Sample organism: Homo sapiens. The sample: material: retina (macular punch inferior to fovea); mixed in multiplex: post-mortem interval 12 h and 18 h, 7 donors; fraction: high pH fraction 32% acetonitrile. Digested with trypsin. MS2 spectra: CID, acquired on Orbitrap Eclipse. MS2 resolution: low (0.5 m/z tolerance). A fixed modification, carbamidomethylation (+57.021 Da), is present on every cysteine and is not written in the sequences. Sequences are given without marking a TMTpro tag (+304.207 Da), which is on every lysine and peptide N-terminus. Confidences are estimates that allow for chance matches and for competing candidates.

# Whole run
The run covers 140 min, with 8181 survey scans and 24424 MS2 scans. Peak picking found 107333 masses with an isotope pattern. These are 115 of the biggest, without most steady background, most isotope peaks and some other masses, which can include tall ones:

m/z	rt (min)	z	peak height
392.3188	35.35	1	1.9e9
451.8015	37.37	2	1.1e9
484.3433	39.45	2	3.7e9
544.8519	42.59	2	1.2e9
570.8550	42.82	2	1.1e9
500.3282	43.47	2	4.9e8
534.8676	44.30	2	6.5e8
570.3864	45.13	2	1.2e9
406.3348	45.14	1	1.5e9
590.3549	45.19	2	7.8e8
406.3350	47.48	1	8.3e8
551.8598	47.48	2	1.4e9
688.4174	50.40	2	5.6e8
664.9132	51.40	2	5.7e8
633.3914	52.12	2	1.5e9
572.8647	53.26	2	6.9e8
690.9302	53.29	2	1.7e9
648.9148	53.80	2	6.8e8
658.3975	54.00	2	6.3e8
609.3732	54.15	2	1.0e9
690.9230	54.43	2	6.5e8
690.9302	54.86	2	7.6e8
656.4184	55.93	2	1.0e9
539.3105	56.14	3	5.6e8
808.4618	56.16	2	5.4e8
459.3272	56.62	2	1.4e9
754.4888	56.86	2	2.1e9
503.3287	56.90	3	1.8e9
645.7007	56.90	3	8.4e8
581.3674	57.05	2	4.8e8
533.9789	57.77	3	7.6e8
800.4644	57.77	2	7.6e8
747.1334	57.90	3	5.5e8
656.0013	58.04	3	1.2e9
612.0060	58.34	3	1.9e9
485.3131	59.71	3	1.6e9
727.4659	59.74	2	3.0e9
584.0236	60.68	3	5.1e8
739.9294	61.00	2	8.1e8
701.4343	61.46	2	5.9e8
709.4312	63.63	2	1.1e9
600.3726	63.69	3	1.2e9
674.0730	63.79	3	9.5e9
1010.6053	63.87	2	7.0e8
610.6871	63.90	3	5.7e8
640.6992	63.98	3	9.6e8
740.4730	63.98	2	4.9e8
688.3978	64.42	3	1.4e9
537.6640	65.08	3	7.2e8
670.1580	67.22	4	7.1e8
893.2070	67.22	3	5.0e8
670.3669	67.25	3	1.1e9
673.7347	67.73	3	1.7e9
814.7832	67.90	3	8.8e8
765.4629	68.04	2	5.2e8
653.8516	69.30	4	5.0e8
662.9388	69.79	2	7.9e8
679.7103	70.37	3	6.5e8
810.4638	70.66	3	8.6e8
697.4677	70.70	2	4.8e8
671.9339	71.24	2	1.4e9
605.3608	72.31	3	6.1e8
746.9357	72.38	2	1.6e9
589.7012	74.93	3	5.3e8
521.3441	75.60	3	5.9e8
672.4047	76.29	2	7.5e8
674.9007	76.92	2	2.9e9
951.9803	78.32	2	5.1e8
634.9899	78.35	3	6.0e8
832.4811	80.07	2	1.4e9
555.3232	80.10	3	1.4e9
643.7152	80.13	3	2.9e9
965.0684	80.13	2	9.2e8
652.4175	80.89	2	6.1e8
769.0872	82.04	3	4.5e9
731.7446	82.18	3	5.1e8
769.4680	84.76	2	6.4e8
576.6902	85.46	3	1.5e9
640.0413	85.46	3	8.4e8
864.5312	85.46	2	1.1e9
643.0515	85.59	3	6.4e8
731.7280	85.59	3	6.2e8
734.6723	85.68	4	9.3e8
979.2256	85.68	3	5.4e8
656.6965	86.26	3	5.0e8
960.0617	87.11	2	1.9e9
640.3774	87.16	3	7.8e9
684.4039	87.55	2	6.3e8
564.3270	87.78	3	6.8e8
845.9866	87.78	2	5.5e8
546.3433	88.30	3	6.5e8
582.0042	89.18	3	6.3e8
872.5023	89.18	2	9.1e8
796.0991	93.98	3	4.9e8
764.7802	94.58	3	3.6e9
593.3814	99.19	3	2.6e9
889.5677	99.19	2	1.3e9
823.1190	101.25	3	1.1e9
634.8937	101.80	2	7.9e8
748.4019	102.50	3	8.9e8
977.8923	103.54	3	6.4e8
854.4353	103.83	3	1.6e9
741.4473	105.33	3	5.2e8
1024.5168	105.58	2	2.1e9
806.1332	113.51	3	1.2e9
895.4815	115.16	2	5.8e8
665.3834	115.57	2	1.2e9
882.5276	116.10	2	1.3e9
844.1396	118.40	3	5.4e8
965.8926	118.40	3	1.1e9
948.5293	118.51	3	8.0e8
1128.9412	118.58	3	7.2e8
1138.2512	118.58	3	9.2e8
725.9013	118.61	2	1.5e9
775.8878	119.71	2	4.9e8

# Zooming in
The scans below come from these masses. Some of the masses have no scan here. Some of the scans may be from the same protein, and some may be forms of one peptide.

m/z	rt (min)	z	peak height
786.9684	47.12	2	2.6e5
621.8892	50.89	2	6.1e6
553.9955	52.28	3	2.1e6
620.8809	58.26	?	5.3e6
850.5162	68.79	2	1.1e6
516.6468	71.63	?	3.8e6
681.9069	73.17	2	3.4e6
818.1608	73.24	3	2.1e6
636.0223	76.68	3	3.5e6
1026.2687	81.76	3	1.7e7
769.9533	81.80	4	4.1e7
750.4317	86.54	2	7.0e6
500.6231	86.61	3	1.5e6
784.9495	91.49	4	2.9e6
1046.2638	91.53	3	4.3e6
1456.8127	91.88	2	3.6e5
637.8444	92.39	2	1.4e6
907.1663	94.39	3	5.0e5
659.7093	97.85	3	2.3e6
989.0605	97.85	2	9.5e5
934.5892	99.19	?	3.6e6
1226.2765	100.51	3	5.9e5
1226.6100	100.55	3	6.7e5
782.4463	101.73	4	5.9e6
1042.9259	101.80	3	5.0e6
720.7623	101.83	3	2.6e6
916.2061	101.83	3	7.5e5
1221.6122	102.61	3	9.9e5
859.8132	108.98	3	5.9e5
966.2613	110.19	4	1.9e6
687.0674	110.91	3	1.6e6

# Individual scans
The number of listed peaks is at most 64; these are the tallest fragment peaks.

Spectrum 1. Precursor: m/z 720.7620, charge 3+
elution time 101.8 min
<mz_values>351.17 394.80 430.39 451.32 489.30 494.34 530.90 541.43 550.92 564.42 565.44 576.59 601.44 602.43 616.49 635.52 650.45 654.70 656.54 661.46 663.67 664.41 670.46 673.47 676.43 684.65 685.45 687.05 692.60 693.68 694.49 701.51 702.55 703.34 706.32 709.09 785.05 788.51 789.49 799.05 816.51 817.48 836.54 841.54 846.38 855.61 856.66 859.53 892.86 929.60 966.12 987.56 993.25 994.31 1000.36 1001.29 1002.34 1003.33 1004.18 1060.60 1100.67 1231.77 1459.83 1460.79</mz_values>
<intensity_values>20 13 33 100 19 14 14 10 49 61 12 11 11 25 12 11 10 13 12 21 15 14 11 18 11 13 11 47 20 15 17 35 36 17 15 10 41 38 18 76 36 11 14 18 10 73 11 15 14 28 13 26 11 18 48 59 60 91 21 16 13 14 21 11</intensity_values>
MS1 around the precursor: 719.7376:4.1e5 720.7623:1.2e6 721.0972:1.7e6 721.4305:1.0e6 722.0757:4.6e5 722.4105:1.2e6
Fragment assignments:
b6^2 430.39
y1 451.32
b2 489.30
b7^2 494.34
y6^2 530.90
b8^2 550.92
y2 564.42
y2 M+1 565.44
b3 602.43
b9^2 616.49
b4 673.47
y9^2 687.05
y3 701.51
b5 788.51
b5 M+1 789.49
b12^2 799.05
y4 816.51
y4 M+1 817.48
y12^2 836.54
b6-H2O 841.54
b13^2 855.61
b6 859.53
y5 929.60
b7 987.56
y6 1060.60
b8 1100.67
b9 1231.77
b11 1459.83
b11 M+1 1460.79
Putative peptide: ALLADAQLMLDHLK (confident, 99%)
Source protein: Unconventional myosin-XVIIIa (MYO18A, Q92614)

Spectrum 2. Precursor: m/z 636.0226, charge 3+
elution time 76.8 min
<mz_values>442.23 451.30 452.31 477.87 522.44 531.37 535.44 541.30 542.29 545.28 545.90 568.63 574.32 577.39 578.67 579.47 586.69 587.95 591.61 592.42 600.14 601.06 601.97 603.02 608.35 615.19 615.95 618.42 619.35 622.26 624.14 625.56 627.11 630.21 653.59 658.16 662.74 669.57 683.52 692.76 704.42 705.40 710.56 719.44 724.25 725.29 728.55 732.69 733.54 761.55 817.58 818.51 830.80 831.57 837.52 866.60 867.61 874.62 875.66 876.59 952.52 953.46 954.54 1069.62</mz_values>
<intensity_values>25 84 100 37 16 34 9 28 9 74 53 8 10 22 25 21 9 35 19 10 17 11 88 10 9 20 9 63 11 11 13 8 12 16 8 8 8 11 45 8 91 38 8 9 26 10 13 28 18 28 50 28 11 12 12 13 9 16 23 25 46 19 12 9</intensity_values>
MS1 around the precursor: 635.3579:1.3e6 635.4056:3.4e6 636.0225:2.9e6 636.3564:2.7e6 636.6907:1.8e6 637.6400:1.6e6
Fragment assignments:
y4 442.23
y8^2 477.87
y9^2 535.44
y5 541.30
y5 M+1 542.29
b7^2 545.28
b3 577.39
b8^2 601.97
p-H2O^3 630.21
b9^2 683.52
y6 704.42
y6 M+1 705.40
b11^2 761.55
y7 817.58
y7 M+1 818.51
b5 837.52
b13^2 866.60
b6 952.52
b6 M+1 953.46
y9 1069.62
Putative peptide: SANFLDHLYVGIPR (confident, 99%)
Source protein: T-cell immunomodulatory protein (ITFG1, Q8TB96)

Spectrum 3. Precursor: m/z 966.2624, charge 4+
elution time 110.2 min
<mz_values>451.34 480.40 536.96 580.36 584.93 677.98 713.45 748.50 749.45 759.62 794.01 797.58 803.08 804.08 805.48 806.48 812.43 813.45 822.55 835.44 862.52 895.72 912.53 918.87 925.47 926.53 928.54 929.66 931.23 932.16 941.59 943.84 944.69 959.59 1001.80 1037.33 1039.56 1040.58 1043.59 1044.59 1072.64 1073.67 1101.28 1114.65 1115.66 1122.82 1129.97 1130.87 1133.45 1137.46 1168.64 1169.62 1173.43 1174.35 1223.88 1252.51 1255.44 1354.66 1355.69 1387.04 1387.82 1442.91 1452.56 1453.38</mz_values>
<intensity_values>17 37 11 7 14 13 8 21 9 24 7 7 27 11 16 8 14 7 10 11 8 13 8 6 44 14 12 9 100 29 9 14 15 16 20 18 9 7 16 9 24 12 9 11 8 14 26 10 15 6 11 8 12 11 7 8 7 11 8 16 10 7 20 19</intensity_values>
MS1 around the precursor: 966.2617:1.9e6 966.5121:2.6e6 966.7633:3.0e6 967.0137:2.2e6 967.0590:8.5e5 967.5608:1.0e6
Fragment assignments:
y1 451.34
y7^2 480.40
y8^2 536.96
y2 580.36
b4 713.45
y4 748.50
y4 M+1 749.45
y5 805.48
y5 M+1 806.48
b5 812.43
b5 M+1 813.45
y6 862.52
y15^2 or b14^2 895.72
b6 925.47
b6 M+1 926.53
b15^2 931.23
y7-H2O 941.59
y7 959.59
y17^2 1001.80
y18^2 or b17^2 1037.33
b7 1039.56
b7 M+1 1040.58
y8 1072.64
y8 M+1 1073.67
y19^2 1101.28
y20^2 1129.97
b8 1168.64
b8 M+1 1169.62
y21^2 1173.43
b10 1354.66
b10 M+1 1355.69
b25^2 1452.56
Putative peptide: GFGFVINEGEYSGQADPGIFISSIIPGGPAEK (confident, 99%)
Source protein: FERM and PDZ domain-containing protein 2 (FRMPD2, Q68DX3)

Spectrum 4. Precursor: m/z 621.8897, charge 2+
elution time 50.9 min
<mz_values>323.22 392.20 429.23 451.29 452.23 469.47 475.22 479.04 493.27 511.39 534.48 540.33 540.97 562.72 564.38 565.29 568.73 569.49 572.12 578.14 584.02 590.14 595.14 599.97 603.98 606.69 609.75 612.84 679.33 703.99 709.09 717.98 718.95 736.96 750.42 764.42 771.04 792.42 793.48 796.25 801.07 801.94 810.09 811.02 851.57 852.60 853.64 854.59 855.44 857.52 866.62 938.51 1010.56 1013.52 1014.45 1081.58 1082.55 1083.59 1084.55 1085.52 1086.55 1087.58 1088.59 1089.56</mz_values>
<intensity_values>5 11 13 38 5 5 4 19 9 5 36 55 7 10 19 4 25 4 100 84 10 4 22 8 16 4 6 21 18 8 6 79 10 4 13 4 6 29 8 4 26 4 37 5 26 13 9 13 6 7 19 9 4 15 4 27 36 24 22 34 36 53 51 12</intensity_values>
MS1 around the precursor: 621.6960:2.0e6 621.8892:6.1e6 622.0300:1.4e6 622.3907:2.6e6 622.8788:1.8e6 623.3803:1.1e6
Fragment assignments: none made
Putative peptide: no confident match

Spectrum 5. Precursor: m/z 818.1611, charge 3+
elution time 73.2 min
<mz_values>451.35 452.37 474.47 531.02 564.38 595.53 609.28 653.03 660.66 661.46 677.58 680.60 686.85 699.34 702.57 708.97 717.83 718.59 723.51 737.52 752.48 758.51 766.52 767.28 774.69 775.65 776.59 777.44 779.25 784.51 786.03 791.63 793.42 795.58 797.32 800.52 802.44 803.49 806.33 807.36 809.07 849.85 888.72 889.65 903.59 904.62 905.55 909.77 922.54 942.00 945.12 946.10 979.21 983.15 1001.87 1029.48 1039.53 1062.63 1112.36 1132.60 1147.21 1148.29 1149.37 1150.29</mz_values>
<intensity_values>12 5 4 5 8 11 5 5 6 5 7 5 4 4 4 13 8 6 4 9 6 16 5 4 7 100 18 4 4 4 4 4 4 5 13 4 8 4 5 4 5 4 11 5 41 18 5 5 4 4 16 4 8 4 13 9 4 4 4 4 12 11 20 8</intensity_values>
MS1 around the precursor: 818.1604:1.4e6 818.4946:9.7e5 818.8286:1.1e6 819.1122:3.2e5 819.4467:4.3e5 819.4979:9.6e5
Fragment assignments:
y1 451.35
y2 564.38
b5^2 595.53
y3 677.58
b7-H2O^2 708.97
b7^2 717.83
b1 737.52
b8^2 775.65
b10^2 888.72
y5 903.59
y5 M+1 904.62
b11^2 945.12
b12^2 1001.87
y7 1132.60
Putative peptide: KPLLEMNDPELLK (confident, 99%)
Source protein: Ribosome-releasing factor 2, mitochondrial (GFM2, Q969S9)

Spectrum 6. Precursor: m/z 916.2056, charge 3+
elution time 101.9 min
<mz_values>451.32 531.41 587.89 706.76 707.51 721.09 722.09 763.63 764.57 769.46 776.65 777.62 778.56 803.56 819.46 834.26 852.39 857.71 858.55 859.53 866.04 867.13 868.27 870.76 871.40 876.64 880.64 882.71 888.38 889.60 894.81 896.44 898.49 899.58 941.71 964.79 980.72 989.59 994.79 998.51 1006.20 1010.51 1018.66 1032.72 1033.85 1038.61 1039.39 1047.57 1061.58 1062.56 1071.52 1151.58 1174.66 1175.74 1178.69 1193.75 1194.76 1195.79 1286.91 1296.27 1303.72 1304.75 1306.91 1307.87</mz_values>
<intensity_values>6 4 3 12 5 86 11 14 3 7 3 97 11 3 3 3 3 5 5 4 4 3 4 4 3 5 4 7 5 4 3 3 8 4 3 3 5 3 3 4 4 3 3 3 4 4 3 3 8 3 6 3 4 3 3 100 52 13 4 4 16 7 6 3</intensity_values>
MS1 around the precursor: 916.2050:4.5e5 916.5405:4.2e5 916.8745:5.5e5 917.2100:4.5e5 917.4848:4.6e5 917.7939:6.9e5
Fragment assignments:
b10^2 721.09
y7 769.46
b11^2 777.62
b5 819.46
b15^2 989.59
b7 1061.58
b7 M+1 1062.56
b8 1174.66
y11 1193.75
y11 M+1 1194.76
b9 1303.72
b9 M+1 1304.75
y12 1306.91
y12 M+1 1307.87
Putative peptide: ITENGLEIEHIPITLPIIASLR (probable, 90%)
Source protein: Protein C3orf33 (C3orf33, Q6P1S2)

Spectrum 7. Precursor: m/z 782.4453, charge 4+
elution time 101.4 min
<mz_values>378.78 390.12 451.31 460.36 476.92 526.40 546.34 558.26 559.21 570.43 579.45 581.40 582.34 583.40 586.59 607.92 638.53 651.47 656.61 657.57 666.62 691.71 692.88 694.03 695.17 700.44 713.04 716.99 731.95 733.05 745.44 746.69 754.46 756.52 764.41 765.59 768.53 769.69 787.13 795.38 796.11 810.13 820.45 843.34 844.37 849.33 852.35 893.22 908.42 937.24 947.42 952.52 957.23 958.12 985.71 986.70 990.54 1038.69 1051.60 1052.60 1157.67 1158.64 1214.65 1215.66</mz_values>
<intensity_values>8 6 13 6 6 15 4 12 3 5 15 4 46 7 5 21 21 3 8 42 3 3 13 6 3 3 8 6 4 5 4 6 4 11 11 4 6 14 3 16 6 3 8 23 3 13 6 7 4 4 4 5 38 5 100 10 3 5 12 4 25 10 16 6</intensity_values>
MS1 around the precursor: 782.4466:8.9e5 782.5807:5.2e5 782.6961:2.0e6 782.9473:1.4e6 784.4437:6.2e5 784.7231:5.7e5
Fragment assignments:
y1 451.31
b6^2 526.40
y7^2 579.45
y2 582.34
y2 M+1 583.40
b7^2 607.92
y11^3 638.53
y12^3 692.88
b9^2 713.04
y4 768.53
b10^2 769.69
a4 or y8^2 795.38
b5 952.52
y11^2 957.23
b11^2 985.71
y12^2 1038.69
b6 1051.60
b6 M+1 1052.60
y7 1157.67
y7 M+1 1158.64
b7 1214.65
b7 M+1 1215.66
Putative peptide: FLEEEVYPLLKPYESVMK (confident, 99%)
Source protein: Adenylosuccinate lyase (ADSL, P30566)

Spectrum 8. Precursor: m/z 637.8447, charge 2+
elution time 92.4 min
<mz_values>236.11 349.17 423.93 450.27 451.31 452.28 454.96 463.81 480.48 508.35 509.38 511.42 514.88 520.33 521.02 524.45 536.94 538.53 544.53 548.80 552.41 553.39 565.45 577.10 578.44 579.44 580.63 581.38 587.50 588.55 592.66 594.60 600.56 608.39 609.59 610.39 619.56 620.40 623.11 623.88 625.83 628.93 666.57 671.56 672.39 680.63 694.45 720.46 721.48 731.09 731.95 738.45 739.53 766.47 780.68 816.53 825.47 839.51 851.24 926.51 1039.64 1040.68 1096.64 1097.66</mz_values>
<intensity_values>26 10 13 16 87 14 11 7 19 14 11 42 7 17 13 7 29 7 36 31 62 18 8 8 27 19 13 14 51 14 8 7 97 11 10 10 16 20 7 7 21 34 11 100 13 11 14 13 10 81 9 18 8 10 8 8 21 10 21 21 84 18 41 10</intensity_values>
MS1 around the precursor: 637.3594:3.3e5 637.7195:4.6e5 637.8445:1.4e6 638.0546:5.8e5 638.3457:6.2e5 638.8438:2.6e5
Fragment assignments:
y2 236.11
y3 349.17
y4 450.27
b2 581.38
p-H2O^2 628.93
b3 694.45
b4 825.47
b5 926.51
b6 1039.64
b6 M+1 1040.68
b7 1096.64
b7 M+1 1097.66
Putative peptide: LYIMTLGC (confident, 99%)
Source protein: N-alpha-acetyltransferase 50 (NAA50, Q9GZZ1)

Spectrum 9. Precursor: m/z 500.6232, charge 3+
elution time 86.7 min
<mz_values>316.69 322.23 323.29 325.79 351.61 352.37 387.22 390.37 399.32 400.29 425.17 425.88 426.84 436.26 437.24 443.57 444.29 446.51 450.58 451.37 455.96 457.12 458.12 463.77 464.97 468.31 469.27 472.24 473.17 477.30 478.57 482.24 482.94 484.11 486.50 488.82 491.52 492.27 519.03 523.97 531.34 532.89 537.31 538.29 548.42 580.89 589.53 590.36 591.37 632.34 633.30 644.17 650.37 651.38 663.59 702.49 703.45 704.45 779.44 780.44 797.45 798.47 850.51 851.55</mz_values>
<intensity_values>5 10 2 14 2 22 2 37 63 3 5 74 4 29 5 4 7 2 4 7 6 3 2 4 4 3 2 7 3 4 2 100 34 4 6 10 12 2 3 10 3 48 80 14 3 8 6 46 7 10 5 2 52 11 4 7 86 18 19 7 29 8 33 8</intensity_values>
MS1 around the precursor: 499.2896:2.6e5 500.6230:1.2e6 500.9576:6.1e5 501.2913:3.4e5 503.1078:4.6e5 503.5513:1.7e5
Fragment assignments:
y2 322.23
y5^2 325.79
b4^2 352.37
y6^2 399.32
b5^2 425.88
y3 436.26
y3 M+1 437.24
b2 477.30
b6^2 482.24
b7-H2O^2 523.97
b7^2 532.89
y4 537.31
y4 M+1 538.29
b3 590.36
b3 M+1 591.37
y5-H2O 632.34
y5-H2O M+1 633.30
y5 650.37
y5 M+1 651.38
b4 703.45
b4 M+1 704.45
y6-H2O 779.44
y6 797.45
y6 M+1 798.47
b5 850.51
b5 M+1 851.55
Putative peptide: GDLLFLTNFR (confident, 99%)
Source protein: Signal peptidase complex catalytic subunit SEC11C (SEC11C, Q9BY50)

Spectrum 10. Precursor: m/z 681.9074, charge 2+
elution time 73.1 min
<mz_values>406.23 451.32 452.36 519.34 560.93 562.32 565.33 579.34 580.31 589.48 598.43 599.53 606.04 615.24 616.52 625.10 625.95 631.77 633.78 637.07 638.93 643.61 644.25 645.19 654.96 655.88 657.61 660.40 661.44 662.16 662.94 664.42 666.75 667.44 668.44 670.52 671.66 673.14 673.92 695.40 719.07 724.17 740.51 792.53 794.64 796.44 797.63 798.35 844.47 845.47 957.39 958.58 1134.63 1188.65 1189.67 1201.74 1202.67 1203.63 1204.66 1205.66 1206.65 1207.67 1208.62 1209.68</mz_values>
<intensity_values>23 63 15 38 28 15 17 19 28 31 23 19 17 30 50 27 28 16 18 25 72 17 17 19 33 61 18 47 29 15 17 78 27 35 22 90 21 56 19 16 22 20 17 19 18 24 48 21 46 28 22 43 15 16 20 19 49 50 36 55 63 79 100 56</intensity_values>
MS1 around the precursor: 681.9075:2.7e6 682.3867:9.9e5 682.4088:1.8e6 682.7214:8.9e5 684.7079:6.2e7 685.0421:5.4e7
Fragment assignments:
b1 406.23
b2 519.34
b3-H2O 598.43
b3 616.52
p-H2O^2 673.14
y7 844.47
y7 M+1 845.47
y8 957.39
b6-H2O 958.58
b8 1188.65
Putative peptide: TLPWSSVLR (probable, 90%)
Source protein: TBC1 domain family member 10A (TBC1D10A, Q9BXI6)

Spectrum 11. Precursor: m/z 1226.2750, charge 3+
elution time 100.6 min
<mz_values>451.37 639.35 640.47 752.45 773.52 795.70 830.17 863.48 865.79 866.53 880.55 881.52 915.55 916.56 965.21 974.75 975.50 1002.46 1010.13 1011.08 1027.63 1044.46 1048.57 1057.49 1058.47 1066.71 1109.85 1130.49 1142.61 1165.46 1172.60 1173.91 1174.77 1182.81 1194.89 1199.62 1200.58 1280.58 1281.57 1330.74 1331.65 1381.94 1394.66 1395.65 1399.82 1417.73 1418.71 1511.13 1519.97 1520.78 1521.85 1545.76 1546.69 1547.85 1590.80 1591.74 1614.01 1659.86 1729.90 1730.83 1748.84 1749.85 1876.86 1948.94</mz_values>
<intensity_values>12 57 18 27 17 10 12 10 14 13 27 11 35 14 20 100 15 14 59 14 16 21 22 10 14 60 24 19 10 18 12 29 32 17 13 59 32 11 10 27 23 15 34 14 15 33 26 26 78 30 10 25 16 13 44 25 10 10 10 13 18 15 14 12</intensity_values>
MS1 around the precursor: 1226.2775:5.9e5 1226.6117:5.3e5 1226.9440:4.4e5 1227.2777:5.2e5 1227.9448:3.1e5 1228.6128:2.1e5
Fragment assignments:
y1 451.37
y3 639.35
y3 M+1 640.47
y4 752.45
y11^2 773.52
y12^2 830.17
y5-NH3 863.48
y5 880.55
y5 M+1 881.52
b5 915.55
b5 M+1 916.56
y15^2 965.21
b15^2 974.75
b6 1002.46
b16^2 1010.13
y6 1027.63
y17^2 1044.46
b17-H2O^2 1057.49
b17^2 1066.71
b18^2 1130.49
b7 1165.46
y8 1199.62
y8 M+1 1200.58
b8 1280.58
b8 M+1 1281.57
y23^2 1381.94
b9 1394.66
b9 M+1 1395.65
y10 1417.73
y10 M+1 1418.71
b25^2 1519.97
y11 1545.76
y11 M+1 1546.69
b11 1590.80
b11 M+1 1591.74
b27^2 1614.01
b12-H2O 1659.86
y13 1729.90
b13-H2O 1730.83
b13 1748.84
b13 M+1 1749.85
b14 1876.86
Putative peptide: CFGFVSYDNPVSAQAAIQAM[+15.9949]N[+0.9840]GFQIGMK (probable, 95%)
Source protein: CUGBP Elav-like family member 2 (CELF2, O95319)

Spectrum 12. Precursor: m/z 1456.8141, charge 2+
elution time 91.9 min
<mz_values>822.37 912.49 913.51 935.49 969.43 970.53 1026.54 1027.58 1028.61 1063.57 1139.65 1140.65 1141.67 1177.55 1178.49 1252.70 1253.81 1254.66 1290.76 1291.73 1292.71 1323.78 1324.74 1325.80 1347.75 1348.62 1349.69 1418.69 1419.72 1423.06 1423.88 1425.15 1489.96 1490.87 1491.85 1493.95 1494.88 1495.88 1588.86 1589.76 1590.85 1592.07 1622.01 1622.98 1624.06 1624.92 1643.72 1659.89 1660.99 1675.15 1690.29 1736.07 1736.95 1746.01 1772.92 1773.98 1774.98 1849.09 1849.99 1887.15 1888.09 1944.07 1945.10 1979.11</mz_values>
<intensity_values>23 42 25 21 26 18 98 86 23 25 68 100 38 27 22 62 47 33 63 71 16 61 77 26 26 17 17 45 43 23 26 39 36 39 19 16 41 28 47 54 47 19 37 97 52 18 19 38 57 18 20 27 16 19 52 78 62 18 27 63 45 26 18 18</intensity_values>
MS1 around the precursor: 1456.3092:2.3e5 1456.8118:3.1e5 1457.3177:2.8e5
Fragment assignments:
b6 822.37
y9 912.49
y9 M+1 913.51
b7 935.49
y10 969.43
y10 M+1 970.53
y11 1026.54
b8 1063.57
y12 1139.65
b9 1177.55
b9 M+1 1178.49
y13 1252.70
y13 M+1 1253.81
b10 1290.76
y14 1323.78
b11 1347.75
b11 M+1 1348.62
b12 1418.69
b12 M+1 1419.72
y16 1493.95
b14 1588.86
b14 M+1 1589.76
y18 1622.01
b15 1659.89
b16 1772.92
y20 1849.09
Putative peptide: GMGSGQLQNLGAAVAILGGPGTVQGVVR picked at isotope +1 (probable, 90%); GMGSGQLQN[+0.9840]LGAAVAILGGPGTVQGVVR (unlikely, 10%)
Source protein: Copper chaperone for superoxide dismutase (CCS, O14618)

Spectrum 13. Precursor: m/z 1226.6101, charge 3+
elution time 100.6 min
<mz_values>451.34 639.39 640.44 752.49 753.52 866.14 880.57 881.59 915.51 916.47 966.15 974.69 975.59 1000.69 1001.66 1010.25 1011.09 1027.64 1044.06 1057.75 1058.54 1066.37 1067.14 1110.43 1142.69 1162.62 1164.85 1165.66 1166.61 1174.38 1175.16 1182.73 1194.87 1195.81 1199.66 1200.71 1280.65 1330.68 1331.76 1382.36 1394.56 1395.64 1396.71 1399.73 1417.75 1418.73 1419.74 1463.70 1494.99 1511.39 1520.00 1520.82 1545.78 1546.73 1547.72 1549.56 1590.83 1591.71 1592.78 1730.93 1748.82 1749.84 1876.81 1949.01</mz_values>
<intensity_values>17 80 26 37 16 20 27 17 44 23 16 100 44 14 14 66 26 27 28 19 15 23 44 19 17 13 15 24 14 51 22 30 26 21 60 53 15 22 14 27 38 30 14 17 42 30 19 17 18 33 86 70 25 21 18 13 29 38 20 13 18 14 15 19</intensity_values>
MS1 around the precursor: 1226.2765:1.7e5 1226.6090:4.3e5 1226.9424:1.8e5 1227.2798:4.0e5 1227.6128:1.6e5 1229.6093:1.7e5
Fragment assignments:
y1 451.34
y3 639.39
y3 M+1 640.44
y4 752.49
y4 M+1 753.52
y5 880.57
y5 M+1 881.59
b5 915.51
b5 M+1 916.47
b15^2 974.69
y16^2 1000.69
b16^2 1010.25
y6 1027.64
y17^2 1044.06
b17-H2O^2 1057.75
b7 1165.66
b7 M+1 1166.61
y8-NH3 1182.73
y8 1199.66
y8 M+1 1200.71
b8 1280.65
b9 1394.56
b9 M+1 1395.64
y10 1417.75
y10 M+1 1418.73
b25^2 1520.00
y11 1545.78
y11 M+1 1546.73
b11 1590.83
b13-H2O 1730.93
b13 1748.82
b13 M+1 1749.84
b14 1876.81
Putative peptide: CFGFVSYDNPVSAQAAIQAM[+15.9949]N[+0.9840]GFQIGMK picked at isotope +1 (probable, 90%)
Source protein: CUGBP Elav-like family member 2 (CELF2, O95319)

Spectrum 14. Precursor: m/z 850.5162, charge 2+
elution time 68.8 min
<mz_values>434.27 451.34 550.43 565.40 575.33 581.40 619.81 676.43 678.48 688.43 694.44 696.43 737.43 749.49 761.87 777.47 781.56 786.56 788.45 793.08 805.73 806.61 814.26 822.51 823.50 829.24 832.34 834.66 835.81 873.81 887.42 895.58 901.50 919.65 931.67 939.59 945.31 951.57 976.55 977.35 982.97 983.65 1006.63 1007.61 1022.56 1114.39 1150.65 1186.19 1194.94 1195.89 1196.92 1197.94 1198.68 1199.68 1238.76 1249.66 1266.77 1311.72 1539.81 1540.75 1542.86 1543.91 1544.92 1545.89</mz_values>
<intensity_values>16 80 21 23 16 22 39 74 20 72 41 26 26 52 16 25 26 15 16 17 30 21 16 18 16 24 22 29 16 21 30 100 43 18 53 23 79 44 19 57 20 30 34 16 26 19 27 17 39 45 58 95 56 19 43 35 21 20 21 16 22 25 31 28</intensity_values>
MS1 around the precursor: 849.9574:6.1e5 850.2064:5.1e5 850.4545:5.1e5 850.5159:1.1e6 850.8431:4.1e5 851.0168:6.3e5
Fragment assignments:
b1 434.27
y1 451.34
y2 550.43
b2 581.40
b3-H2O 676.43
y3 678.48
b3 694.44
y4 749.49
b4 781.56
y6 919.65
b6 951.57
y7 1006.63
y7 M+1 1007.61
b7 1022.56
b8 1150.65
b9 1249.66
y9 1266.77
Putative peptide: EFISAVAQVK (confident, 99%)
Source protein: Protein furry homolog-like (FRYL, O94915)

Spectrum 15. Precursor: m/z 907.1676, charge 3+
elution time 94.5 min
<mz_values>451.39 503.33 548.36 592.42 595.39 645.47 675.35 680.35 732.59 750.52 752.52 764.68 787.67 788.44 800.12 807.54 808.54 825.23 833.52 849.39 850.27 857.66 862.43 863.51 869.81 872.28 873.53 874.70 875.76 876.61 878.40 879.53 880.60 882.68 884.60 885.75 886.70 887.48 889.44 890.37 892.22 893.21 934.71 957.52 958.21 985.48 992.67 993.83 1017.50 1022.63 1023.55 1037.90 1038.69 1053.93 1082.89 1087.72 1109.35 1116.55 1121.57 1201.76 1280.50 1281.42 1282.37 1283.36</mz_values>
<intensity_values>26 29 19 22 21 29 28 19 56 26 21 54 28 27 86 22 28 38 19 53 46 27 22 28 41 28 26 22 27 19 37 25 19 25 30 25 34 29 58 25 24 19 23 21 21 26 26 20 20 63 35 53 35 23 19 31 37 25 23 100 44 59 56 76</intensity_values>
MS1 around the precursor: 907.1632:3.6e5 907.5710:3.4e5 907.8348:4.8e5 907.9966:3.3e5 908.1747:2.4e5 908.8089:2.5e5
Fragment assignments:
y4 503.33
b5^2 592.42
y6 675.35
b8^2 764.68
b9^2 800.12
y15^2 825.23
b10^2 849.39
b2 884.60
y9 1022.63
y9 M+1 1023.55
b15^2 1109.35
y10 1121.57
Putative peptide: KFGEITNEAVSFLGDSLQR (confident, 99%)
Source protein: Protein furry homolog-like (FRYL, O94915)

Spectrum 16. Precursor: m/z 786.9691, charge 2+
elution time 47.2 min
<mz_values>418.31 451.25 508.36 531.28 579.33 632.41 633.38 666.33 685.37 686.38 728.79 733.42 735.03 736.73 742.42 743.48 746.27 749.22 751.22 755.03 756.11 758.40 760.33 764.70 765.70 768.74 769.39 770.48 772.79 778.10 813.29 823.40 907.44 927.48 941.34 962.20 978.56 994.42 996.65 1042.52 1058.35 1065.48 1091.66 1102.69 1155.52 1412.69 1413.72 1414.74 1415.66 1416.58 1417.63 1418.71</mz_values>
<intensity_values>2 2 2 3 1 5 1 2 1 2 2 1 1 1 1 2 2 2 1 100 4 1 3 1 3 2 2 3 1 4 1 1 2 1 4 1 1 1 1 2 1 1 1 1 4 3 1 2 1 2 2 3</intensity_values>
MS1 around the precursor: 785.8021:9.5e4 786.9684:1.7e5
Fragment assignments:
b1 418.31
y1 451.25
y2 508.36
b2 531.28
y3 579.33
b3 632.41
b3 M+1 633.38
y4 666.33
b4-NH3 743.48
b4 760.33
p-H2O^2 778.10
y6 941.34
y7 1042.52
y8 1155.52
Putative peptide: LLTQM[+15.9949]SAGK (confident, 99%)
Source protein: Trafficking protein particle complex subunit 6B (TRAPPC6B, Q86SZ2)

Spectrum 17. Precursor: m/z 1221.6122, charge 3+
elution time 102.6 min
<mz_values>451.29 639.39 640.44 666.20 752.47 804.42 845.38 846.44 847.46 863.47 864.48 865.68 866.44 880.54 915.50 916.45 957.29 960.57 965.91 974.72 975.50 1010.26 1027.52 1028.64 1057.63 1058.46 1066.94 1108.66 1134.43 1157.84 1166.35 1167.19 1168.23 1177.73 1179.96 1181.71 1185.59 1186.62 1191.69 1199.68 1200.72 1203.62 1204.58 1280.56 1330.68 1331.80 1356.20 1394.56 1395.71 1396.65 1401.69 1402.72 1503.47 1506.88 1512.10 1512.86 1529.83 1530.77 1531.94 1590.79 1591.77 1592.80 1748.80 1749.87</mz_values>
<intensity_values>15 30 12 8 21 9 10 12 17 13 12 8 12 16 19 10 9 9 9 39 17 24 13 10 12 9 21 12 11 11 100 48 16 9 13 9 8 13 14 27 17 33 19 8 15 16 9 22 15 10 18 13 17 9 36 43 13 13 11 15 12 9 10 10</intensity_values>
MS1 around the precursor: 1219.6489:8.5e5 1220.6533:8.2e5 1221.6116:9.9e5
Fragment assignments:
y1 451.29
y3 639.39
y3 M+1 640.44
y4 752.47
y5-NH3 863.47
y5 880.54
b5 915.50
b5 M+1 916.45
y15^2 957.29
b15^2 974.72
b16^2 1010.26
y6 1027.52
y6 M+1 1028.64
b17-H2O^2 1057.63
y19^2 1134.43
b19^2 1166.35
y8 1199.68
y8 M+1 1200.72
b8 1280.56
y9 1330.68
b9 1394.56
b9 M+1 1395.71
y10 1401.69
y10 M+1 1402.72
b25^2 1512.10
y11 1529.83
y11 M+1 1530.77
b11 1590.79
b11 M+1 1591.77
b13 1748.80
b13 M+1 1749.87
Putative peptide: CFGFVSYDNPVSAQAAIQAMN[+0.9840]GFQIGMK picked at isotope +2 (probable, 90%)
Source protein: CUGBP Elav-like family member 2 (CELF2, O95319)

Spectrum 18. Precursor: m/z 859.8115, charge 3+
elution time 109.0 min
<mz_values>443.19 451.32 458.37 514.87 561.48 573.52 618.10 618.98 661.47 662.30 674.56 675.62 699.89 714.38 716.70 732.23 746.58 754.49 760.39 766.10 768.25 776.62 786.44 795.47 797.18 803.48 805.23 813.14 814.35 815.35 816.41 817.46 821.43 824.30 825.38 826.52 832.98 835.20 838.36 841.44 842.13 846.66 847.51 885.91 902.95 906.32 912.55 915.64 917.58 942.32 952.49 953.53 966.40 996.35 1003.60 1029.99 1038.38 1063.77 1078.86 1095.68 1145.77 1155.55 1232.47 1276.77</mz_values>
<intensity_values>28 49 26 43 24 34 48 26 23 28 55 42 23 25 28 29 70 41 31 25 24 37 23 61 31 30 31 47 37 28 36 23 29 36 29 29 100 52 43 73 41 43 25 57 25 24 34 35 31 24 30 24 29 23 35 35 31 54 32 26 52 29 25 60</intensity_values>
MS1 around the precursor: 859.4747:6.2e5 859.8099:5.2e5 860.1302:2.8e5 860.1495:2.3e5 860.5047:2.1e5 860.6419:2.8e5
Fragment assignments: none made
Putative peptide: no reliable match

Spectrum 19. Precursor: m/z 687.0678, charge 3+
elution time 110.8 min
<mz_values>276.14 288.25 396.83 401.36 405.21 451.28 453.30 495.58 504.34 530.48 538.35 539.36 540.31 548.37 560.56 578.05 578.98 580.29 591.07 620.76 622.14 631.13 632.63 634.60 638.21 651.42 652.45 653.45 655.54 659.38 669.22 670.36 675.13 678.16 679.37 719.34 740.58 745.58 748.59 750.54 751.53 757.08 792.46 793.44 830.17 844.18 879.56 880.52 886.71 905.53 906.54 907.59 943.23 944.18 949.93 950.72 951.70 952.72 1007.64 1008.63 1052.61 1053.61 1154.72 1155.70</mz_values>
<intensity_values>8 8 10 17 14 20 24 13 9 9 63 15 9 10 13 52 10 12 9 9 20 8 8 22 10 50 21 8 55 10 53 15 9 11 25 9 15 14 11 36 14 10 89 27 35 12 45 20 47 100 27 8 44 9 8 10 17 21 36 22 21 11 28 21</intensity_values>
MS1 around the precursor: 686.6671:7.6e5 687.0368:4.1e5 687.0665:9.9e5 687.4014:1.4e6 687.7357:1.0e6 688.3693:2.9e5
Fragment assignments:
y2 288.25
y3 401.36
y8^2 504.34
y4 538.35
y4 M+1 539.36
y9^2 578.05
b8^2 591.07
y10^2 634.60
y5 651.42
y5 M+1 652.45
b9^2 655.54
b4 679.37
y6 750.54
y6 M+1 751.53
b5 792.46
b5 M+1 793.44
b12^2 830.17
y7 879.56
y7 M+1 880.52
b13^2 886.71
b6 905.53
b6 M+1 906.54
b14^2 943.23
y8 1007.64
y8 M+1 1008.63
b7 1052.61
b7 M+1 1053.61
y9 1154.72
y9 M+1 1155.70
Putative peptide: STEGLIFQEVLHLLR (confident, 99%)
Source protein: FERM and PDZ domain-containing protein 2 (FRMPD2, Q68DX3) (or a close relative)

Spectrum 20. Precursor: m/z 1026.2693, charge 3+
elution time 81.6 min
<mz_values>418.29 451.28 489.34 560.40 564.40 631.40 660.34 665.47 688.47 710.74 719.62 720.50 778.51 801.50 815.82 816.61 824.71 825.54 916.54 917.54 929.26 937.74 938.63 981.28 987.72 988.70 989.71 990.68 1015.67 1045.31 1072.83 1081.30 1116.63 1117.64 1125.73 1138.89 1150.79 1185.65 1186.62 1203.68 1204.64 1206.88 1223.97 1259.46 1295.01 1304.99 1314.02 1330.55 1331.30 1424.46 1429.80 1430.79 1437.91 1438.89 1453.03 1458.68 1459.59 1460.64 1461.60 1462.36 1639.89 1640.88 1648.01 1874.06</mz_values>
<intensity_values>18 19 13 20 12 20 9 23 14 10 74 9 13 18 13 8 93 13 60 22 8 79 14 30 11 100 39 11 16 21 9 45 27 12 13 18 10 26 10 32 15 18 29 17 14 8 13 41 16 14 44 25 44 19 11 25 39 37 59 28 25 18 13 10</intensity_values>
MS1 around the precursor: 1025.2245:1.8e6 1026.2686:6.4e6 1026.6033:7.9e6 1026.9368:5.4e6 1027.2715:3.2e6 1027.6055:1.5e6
Fragment assignments:
b1 418.29
y1 451.28
b2 489.34
b3 560.40
y2 564.40
b4 631.40
y3 665.47
b5 688.47
y10^2 719.62
y4 778.51
b6 801.50
y12^2 824.71
b7 916.54
b7 M+1 917.54
y14^2 937.74
y15^2 981.28
y6 988.70
y6 M+1 989.71
b8 1015.67
b18^2 1045.31
y17^2 1081.30
b9 1116.63
b9 M+1 1117.64
y7 1125.73
y18^2 1138.89
b10-H2O 1185.65
b10-H2O M+1 1186.62
b10 1203.68
b10 M+1 1204.64
b21^2 1206.88
y20^2 1223.97
y21^2 1259.46
y22^2 1295.01
b23^2 1314.02
y23^2 1330.55
b12 1429.80
b12 M+1 1430.79
y10 1437.91
y10 M+1 1438.89
b14 1639.89
b14 M+1 1640.88
y12 1648.01
y14 1874.06
Putative peptide: IAAAGLDVTSPEPLPTNHPLLTLK (confident, 99%)
Source protein: Glyoxylate reductase/hydroxypyruvate reductase (GRHPR, Q9UBQ7)

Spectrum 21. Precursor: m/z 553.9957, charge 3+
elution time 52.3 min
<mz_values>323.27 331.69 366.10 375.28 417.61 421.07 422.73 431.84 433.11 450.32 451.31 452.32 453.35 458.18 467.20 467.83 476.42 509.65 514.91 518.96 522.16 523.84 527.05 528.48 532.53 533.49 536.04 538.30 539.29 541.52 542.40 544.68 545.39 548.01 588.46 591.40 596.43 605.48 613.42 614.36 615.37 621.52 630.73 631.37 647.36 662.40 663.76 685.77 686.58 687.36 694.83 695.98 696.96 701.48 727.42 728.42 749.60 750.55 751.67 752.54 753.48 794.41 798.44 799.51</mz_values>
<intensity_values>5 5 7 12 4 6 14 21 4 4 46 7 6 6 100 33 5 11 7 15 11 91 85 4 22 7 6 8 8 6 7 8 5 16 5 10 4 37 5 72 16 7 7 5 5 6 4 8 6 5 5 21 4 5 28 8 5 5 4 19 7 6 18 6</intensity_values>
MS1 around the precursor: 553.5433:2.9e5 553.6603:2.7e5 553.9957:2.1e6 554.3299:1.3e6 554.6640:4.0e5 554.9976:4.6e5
Fragment assignments:
b4^2 375.28
b5-H2O^2 422.73
b5^2 431.84
y1 451.31
y1 M+1 452.32
b6^2 467.20
b7^2 523.84
p-H2O^3 548.01
b8^2 605.48
y2 614.36
y2 M+1 615.37
b3 662.40
y3 727.42
y3 M+1 728.42
y4 798.44
y4 M+1 799.51
Putative peptide: YGHSLALYK (confident, 99%)
Source protein: Attractin (ATRN, O75882)

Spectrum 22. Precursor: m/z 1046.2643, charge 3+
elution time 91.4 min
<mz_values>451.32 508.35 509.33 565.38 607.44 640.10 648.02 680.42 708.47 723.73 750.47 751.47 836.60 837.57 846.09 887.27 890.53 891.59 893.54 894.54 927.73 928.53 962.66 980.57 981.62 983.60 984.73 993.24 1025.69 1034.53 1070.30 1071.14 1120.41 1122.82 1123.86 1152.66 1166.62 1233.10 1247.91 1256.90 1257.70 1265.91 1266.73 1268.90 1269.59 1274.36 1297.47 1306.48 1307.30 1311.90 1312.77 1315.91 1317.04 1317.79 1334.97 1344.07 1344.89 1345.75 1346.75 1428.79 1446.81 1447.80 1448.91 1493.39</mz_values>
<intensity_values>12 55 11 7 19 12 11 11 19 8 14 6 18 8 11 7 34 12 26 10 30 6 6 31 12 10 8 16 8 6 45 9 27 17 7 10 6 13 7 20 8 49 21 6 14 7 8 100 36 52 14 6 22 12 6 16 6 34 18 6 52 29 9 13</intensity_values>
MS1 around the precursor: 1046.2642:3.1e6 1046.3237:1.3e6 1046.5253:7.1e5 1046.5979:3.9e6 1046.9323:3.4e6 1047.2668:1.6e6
Fragment assignments:
y1 451.32
y2 508.35
y2 M+1 509.33
b2 565.38
y3 607.44
b3 680.42
y4 708.47
y5 or b14^2 836.60
y15^2 846.09
b5 890.53
b5 M+1 891.59
y6 893.54
y6 M+1 894.54
b16-H2O^2 927.73
y7-H2O 962.66
y7 980.57
b17^2 993.24
b19-H2O^2 1070.30
b20^2 1122.82
y9 1152.66
b23-H2O^2 1256.90
b23^2 1265.91
b24-H2O^2 1306.48
a10 1317.79
b25^2 1344.07
b10 1345.75
b10 M+1 1346.75
b11-H2O 1428.79
b11 1446.81
b11 M+1 1447.80
Putative peptide: FLDPLPTSGITPGATVLTASGQTVGK (confident, 99%)
Source protein: Iron-sulfur cluster assembly factor IBA57, mitochondrial (IBA57, Q5T440)

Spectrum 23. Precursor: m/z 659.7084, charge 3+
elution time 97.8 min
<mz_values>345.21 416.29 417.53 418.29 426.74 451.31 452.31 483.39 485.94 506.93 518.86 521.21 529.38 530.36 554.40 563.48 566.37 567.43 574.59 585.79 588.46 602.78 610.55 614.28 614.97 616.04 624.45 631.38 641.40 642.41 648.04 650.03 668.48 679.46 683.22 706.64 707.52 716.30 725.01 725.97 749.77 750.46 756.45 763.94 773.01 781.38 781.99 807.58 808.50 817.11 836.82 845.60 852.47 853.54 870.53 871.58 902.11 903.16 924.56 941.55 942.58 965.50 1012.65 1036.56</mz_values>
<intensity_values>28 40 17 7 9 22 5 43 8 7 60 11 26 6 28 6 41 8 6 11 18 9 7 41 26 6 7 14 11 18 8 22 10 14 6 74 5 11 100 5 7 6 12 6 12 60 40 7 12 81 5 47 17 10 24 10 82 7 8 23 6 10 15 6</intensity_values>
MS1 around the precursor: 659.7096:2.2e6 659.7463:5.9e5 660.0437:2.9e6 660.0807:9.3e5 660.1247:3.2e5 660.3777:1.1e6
Fragment assignments:
y3 345.21
y4 416.29
b6^2 483.39
y10^2 506.93
b2 521.21
y5 529.38
y5 M+1 530.36
b8^2 554.40
y11^2 563.48
y6 642.41
b10^2 668.48
b11^2 725.01
y7 756.45
b12^2 781.38
b13^2 817.11
b14^2 845.60
b5 852.47
b5 M+1 853.54
y8 870.53
y8 M+1 871.58
b15^2 902.11
y9-NH3 924.56
y9 941.55
y9 M+1 942.58
b6 965.50
y10 1012.65
b7 1036.56
Putative peptide: N[+0.9840]TMSLLAANNLLAGLR (probable, 95%)
Source protein: Glyoxylate reductase/hydroxypyruvate reductase (GRHPR, Q9UBQ7)

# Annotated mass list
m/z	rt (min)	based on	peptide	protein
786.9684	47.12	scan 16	LLTQM[+15.9949]SAGK	TRAPPC6B
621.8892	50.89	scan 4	unknown	-
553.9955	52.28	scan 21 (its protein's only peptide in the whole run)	YGHSLALYK	ATRN (rests on one peptide)
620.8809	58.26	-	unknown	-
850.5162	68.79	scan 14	EFISAVAQVK	FRYL
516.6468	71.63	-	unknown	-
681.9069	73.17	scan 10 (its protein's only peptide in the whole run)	TLPWSSVLR	TBC1D10A (rests on one peptide)
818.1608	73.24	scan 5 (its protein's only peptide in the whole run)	KPLLEMNDPELLK	GFM2 (rests on one peptide)
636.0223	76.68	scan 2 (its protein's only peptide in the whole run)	SANFLDHLYVGIPR	ITFG1 (rests on one peptide)
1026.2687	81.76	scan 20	IAAAGLDVTSPEPLPTNHPLLTLK	GRHPR
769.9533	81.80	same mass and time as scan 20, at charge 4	IAAAGLDVTSPEPLPTNHPLLTLK	GRHPR
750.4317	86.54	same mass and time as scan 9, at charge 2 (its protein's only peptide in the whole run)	GDLLFLTNFR	SEC11C (rests on one peptide)
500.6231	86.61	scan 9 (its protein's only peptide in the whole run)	GDLLFLTNFR	SEC11C (rests on one peptide)
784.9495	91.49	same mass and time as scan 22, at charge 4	FLDPLPTSGITPGATVLTASGQTVGK	IBA57
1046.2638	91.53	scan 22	FLDPLPTSGITPGATVLTASGQTVGK	IBA57
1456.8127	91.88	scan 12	GMGSGQLQNLGAAVAILGGPGTVQGVVR picked at isotope +1	CCS
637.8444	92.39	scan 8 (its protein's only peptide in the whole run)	LYIMTLGC	NAA50 (rests on one peptide)
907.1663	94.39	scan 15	KFGEITNEAVSFLGDSLQR	FRYL
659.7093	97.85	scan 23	N[+0.9840]TMSLLAANNLLAGLR	GRHPR
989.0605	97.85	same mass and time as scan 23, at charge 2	N[+0.9840]TMSLLAANNLLAGLR	GRHPR
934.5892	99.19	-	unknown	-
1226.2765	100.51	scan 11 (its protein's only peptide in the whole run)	CFGFVSYDNPVSAQAAIQAM[+15.9949]N[+0.9840]GFQIGMK	CELF2 (rests on one peptide)
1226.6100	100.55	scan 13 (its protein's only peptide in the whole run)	CFGFVSYDNPVSAQAAIQAM[+15.9949]N[+0.9840]GFQIGMK picked at isotope +1	CELF2 (rests on one peptide)
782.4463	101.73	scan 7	FLEEEVYPLLKPYESVMK	ADSL
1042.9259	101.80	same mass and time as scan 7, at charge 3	FLEEEVYPLLKPYESVMK	ADSL
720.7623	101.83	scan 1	ALLADAQLMLDHLK	MYO18A
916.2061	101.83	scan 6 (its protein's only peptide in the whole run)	ITENGLEIEHIPITLPIIASLR	C3orf33 (rests on one peptide)
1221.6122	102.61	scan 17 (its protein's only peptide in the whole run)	CFGFVSYDNPVSAQAAIQAMN[+0.9840]GFQIGMK picked at isotope +2	CELF2 (rests on one peptide)
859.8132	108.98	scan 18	unknown	-
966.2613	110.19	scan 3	GFGFVINEGEYSGQADPGIFISSIIPGGPAEK	FRMPD2
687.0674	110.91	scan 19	STEGLIFQEVLHLLR	FRMPD2 (or a close relative)

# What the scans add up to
- Scans 3 and 19: 2 peptides of FERM and PDZ domain-containing protein 2 (FRMPD2, Q68DX3). These scans cover residues 785-816 and 1139-1153 of its 1309 residues. 1 of the peptides could also come from a close relative.
- Scans 14 and 15: 2 peptides of Protein furry homolog-like (FRYL, O94915). These scans cover residues 2720-2738 and 2916-2925 of its 3013 residues.
- Scans 20 and 23: 2 peptides of Glyoxylate reductase/hydroxypyruvate reductase (GRHPR, Q9UBQ7). These scans cover residues 263-286 and 303-318 of its 328 residues.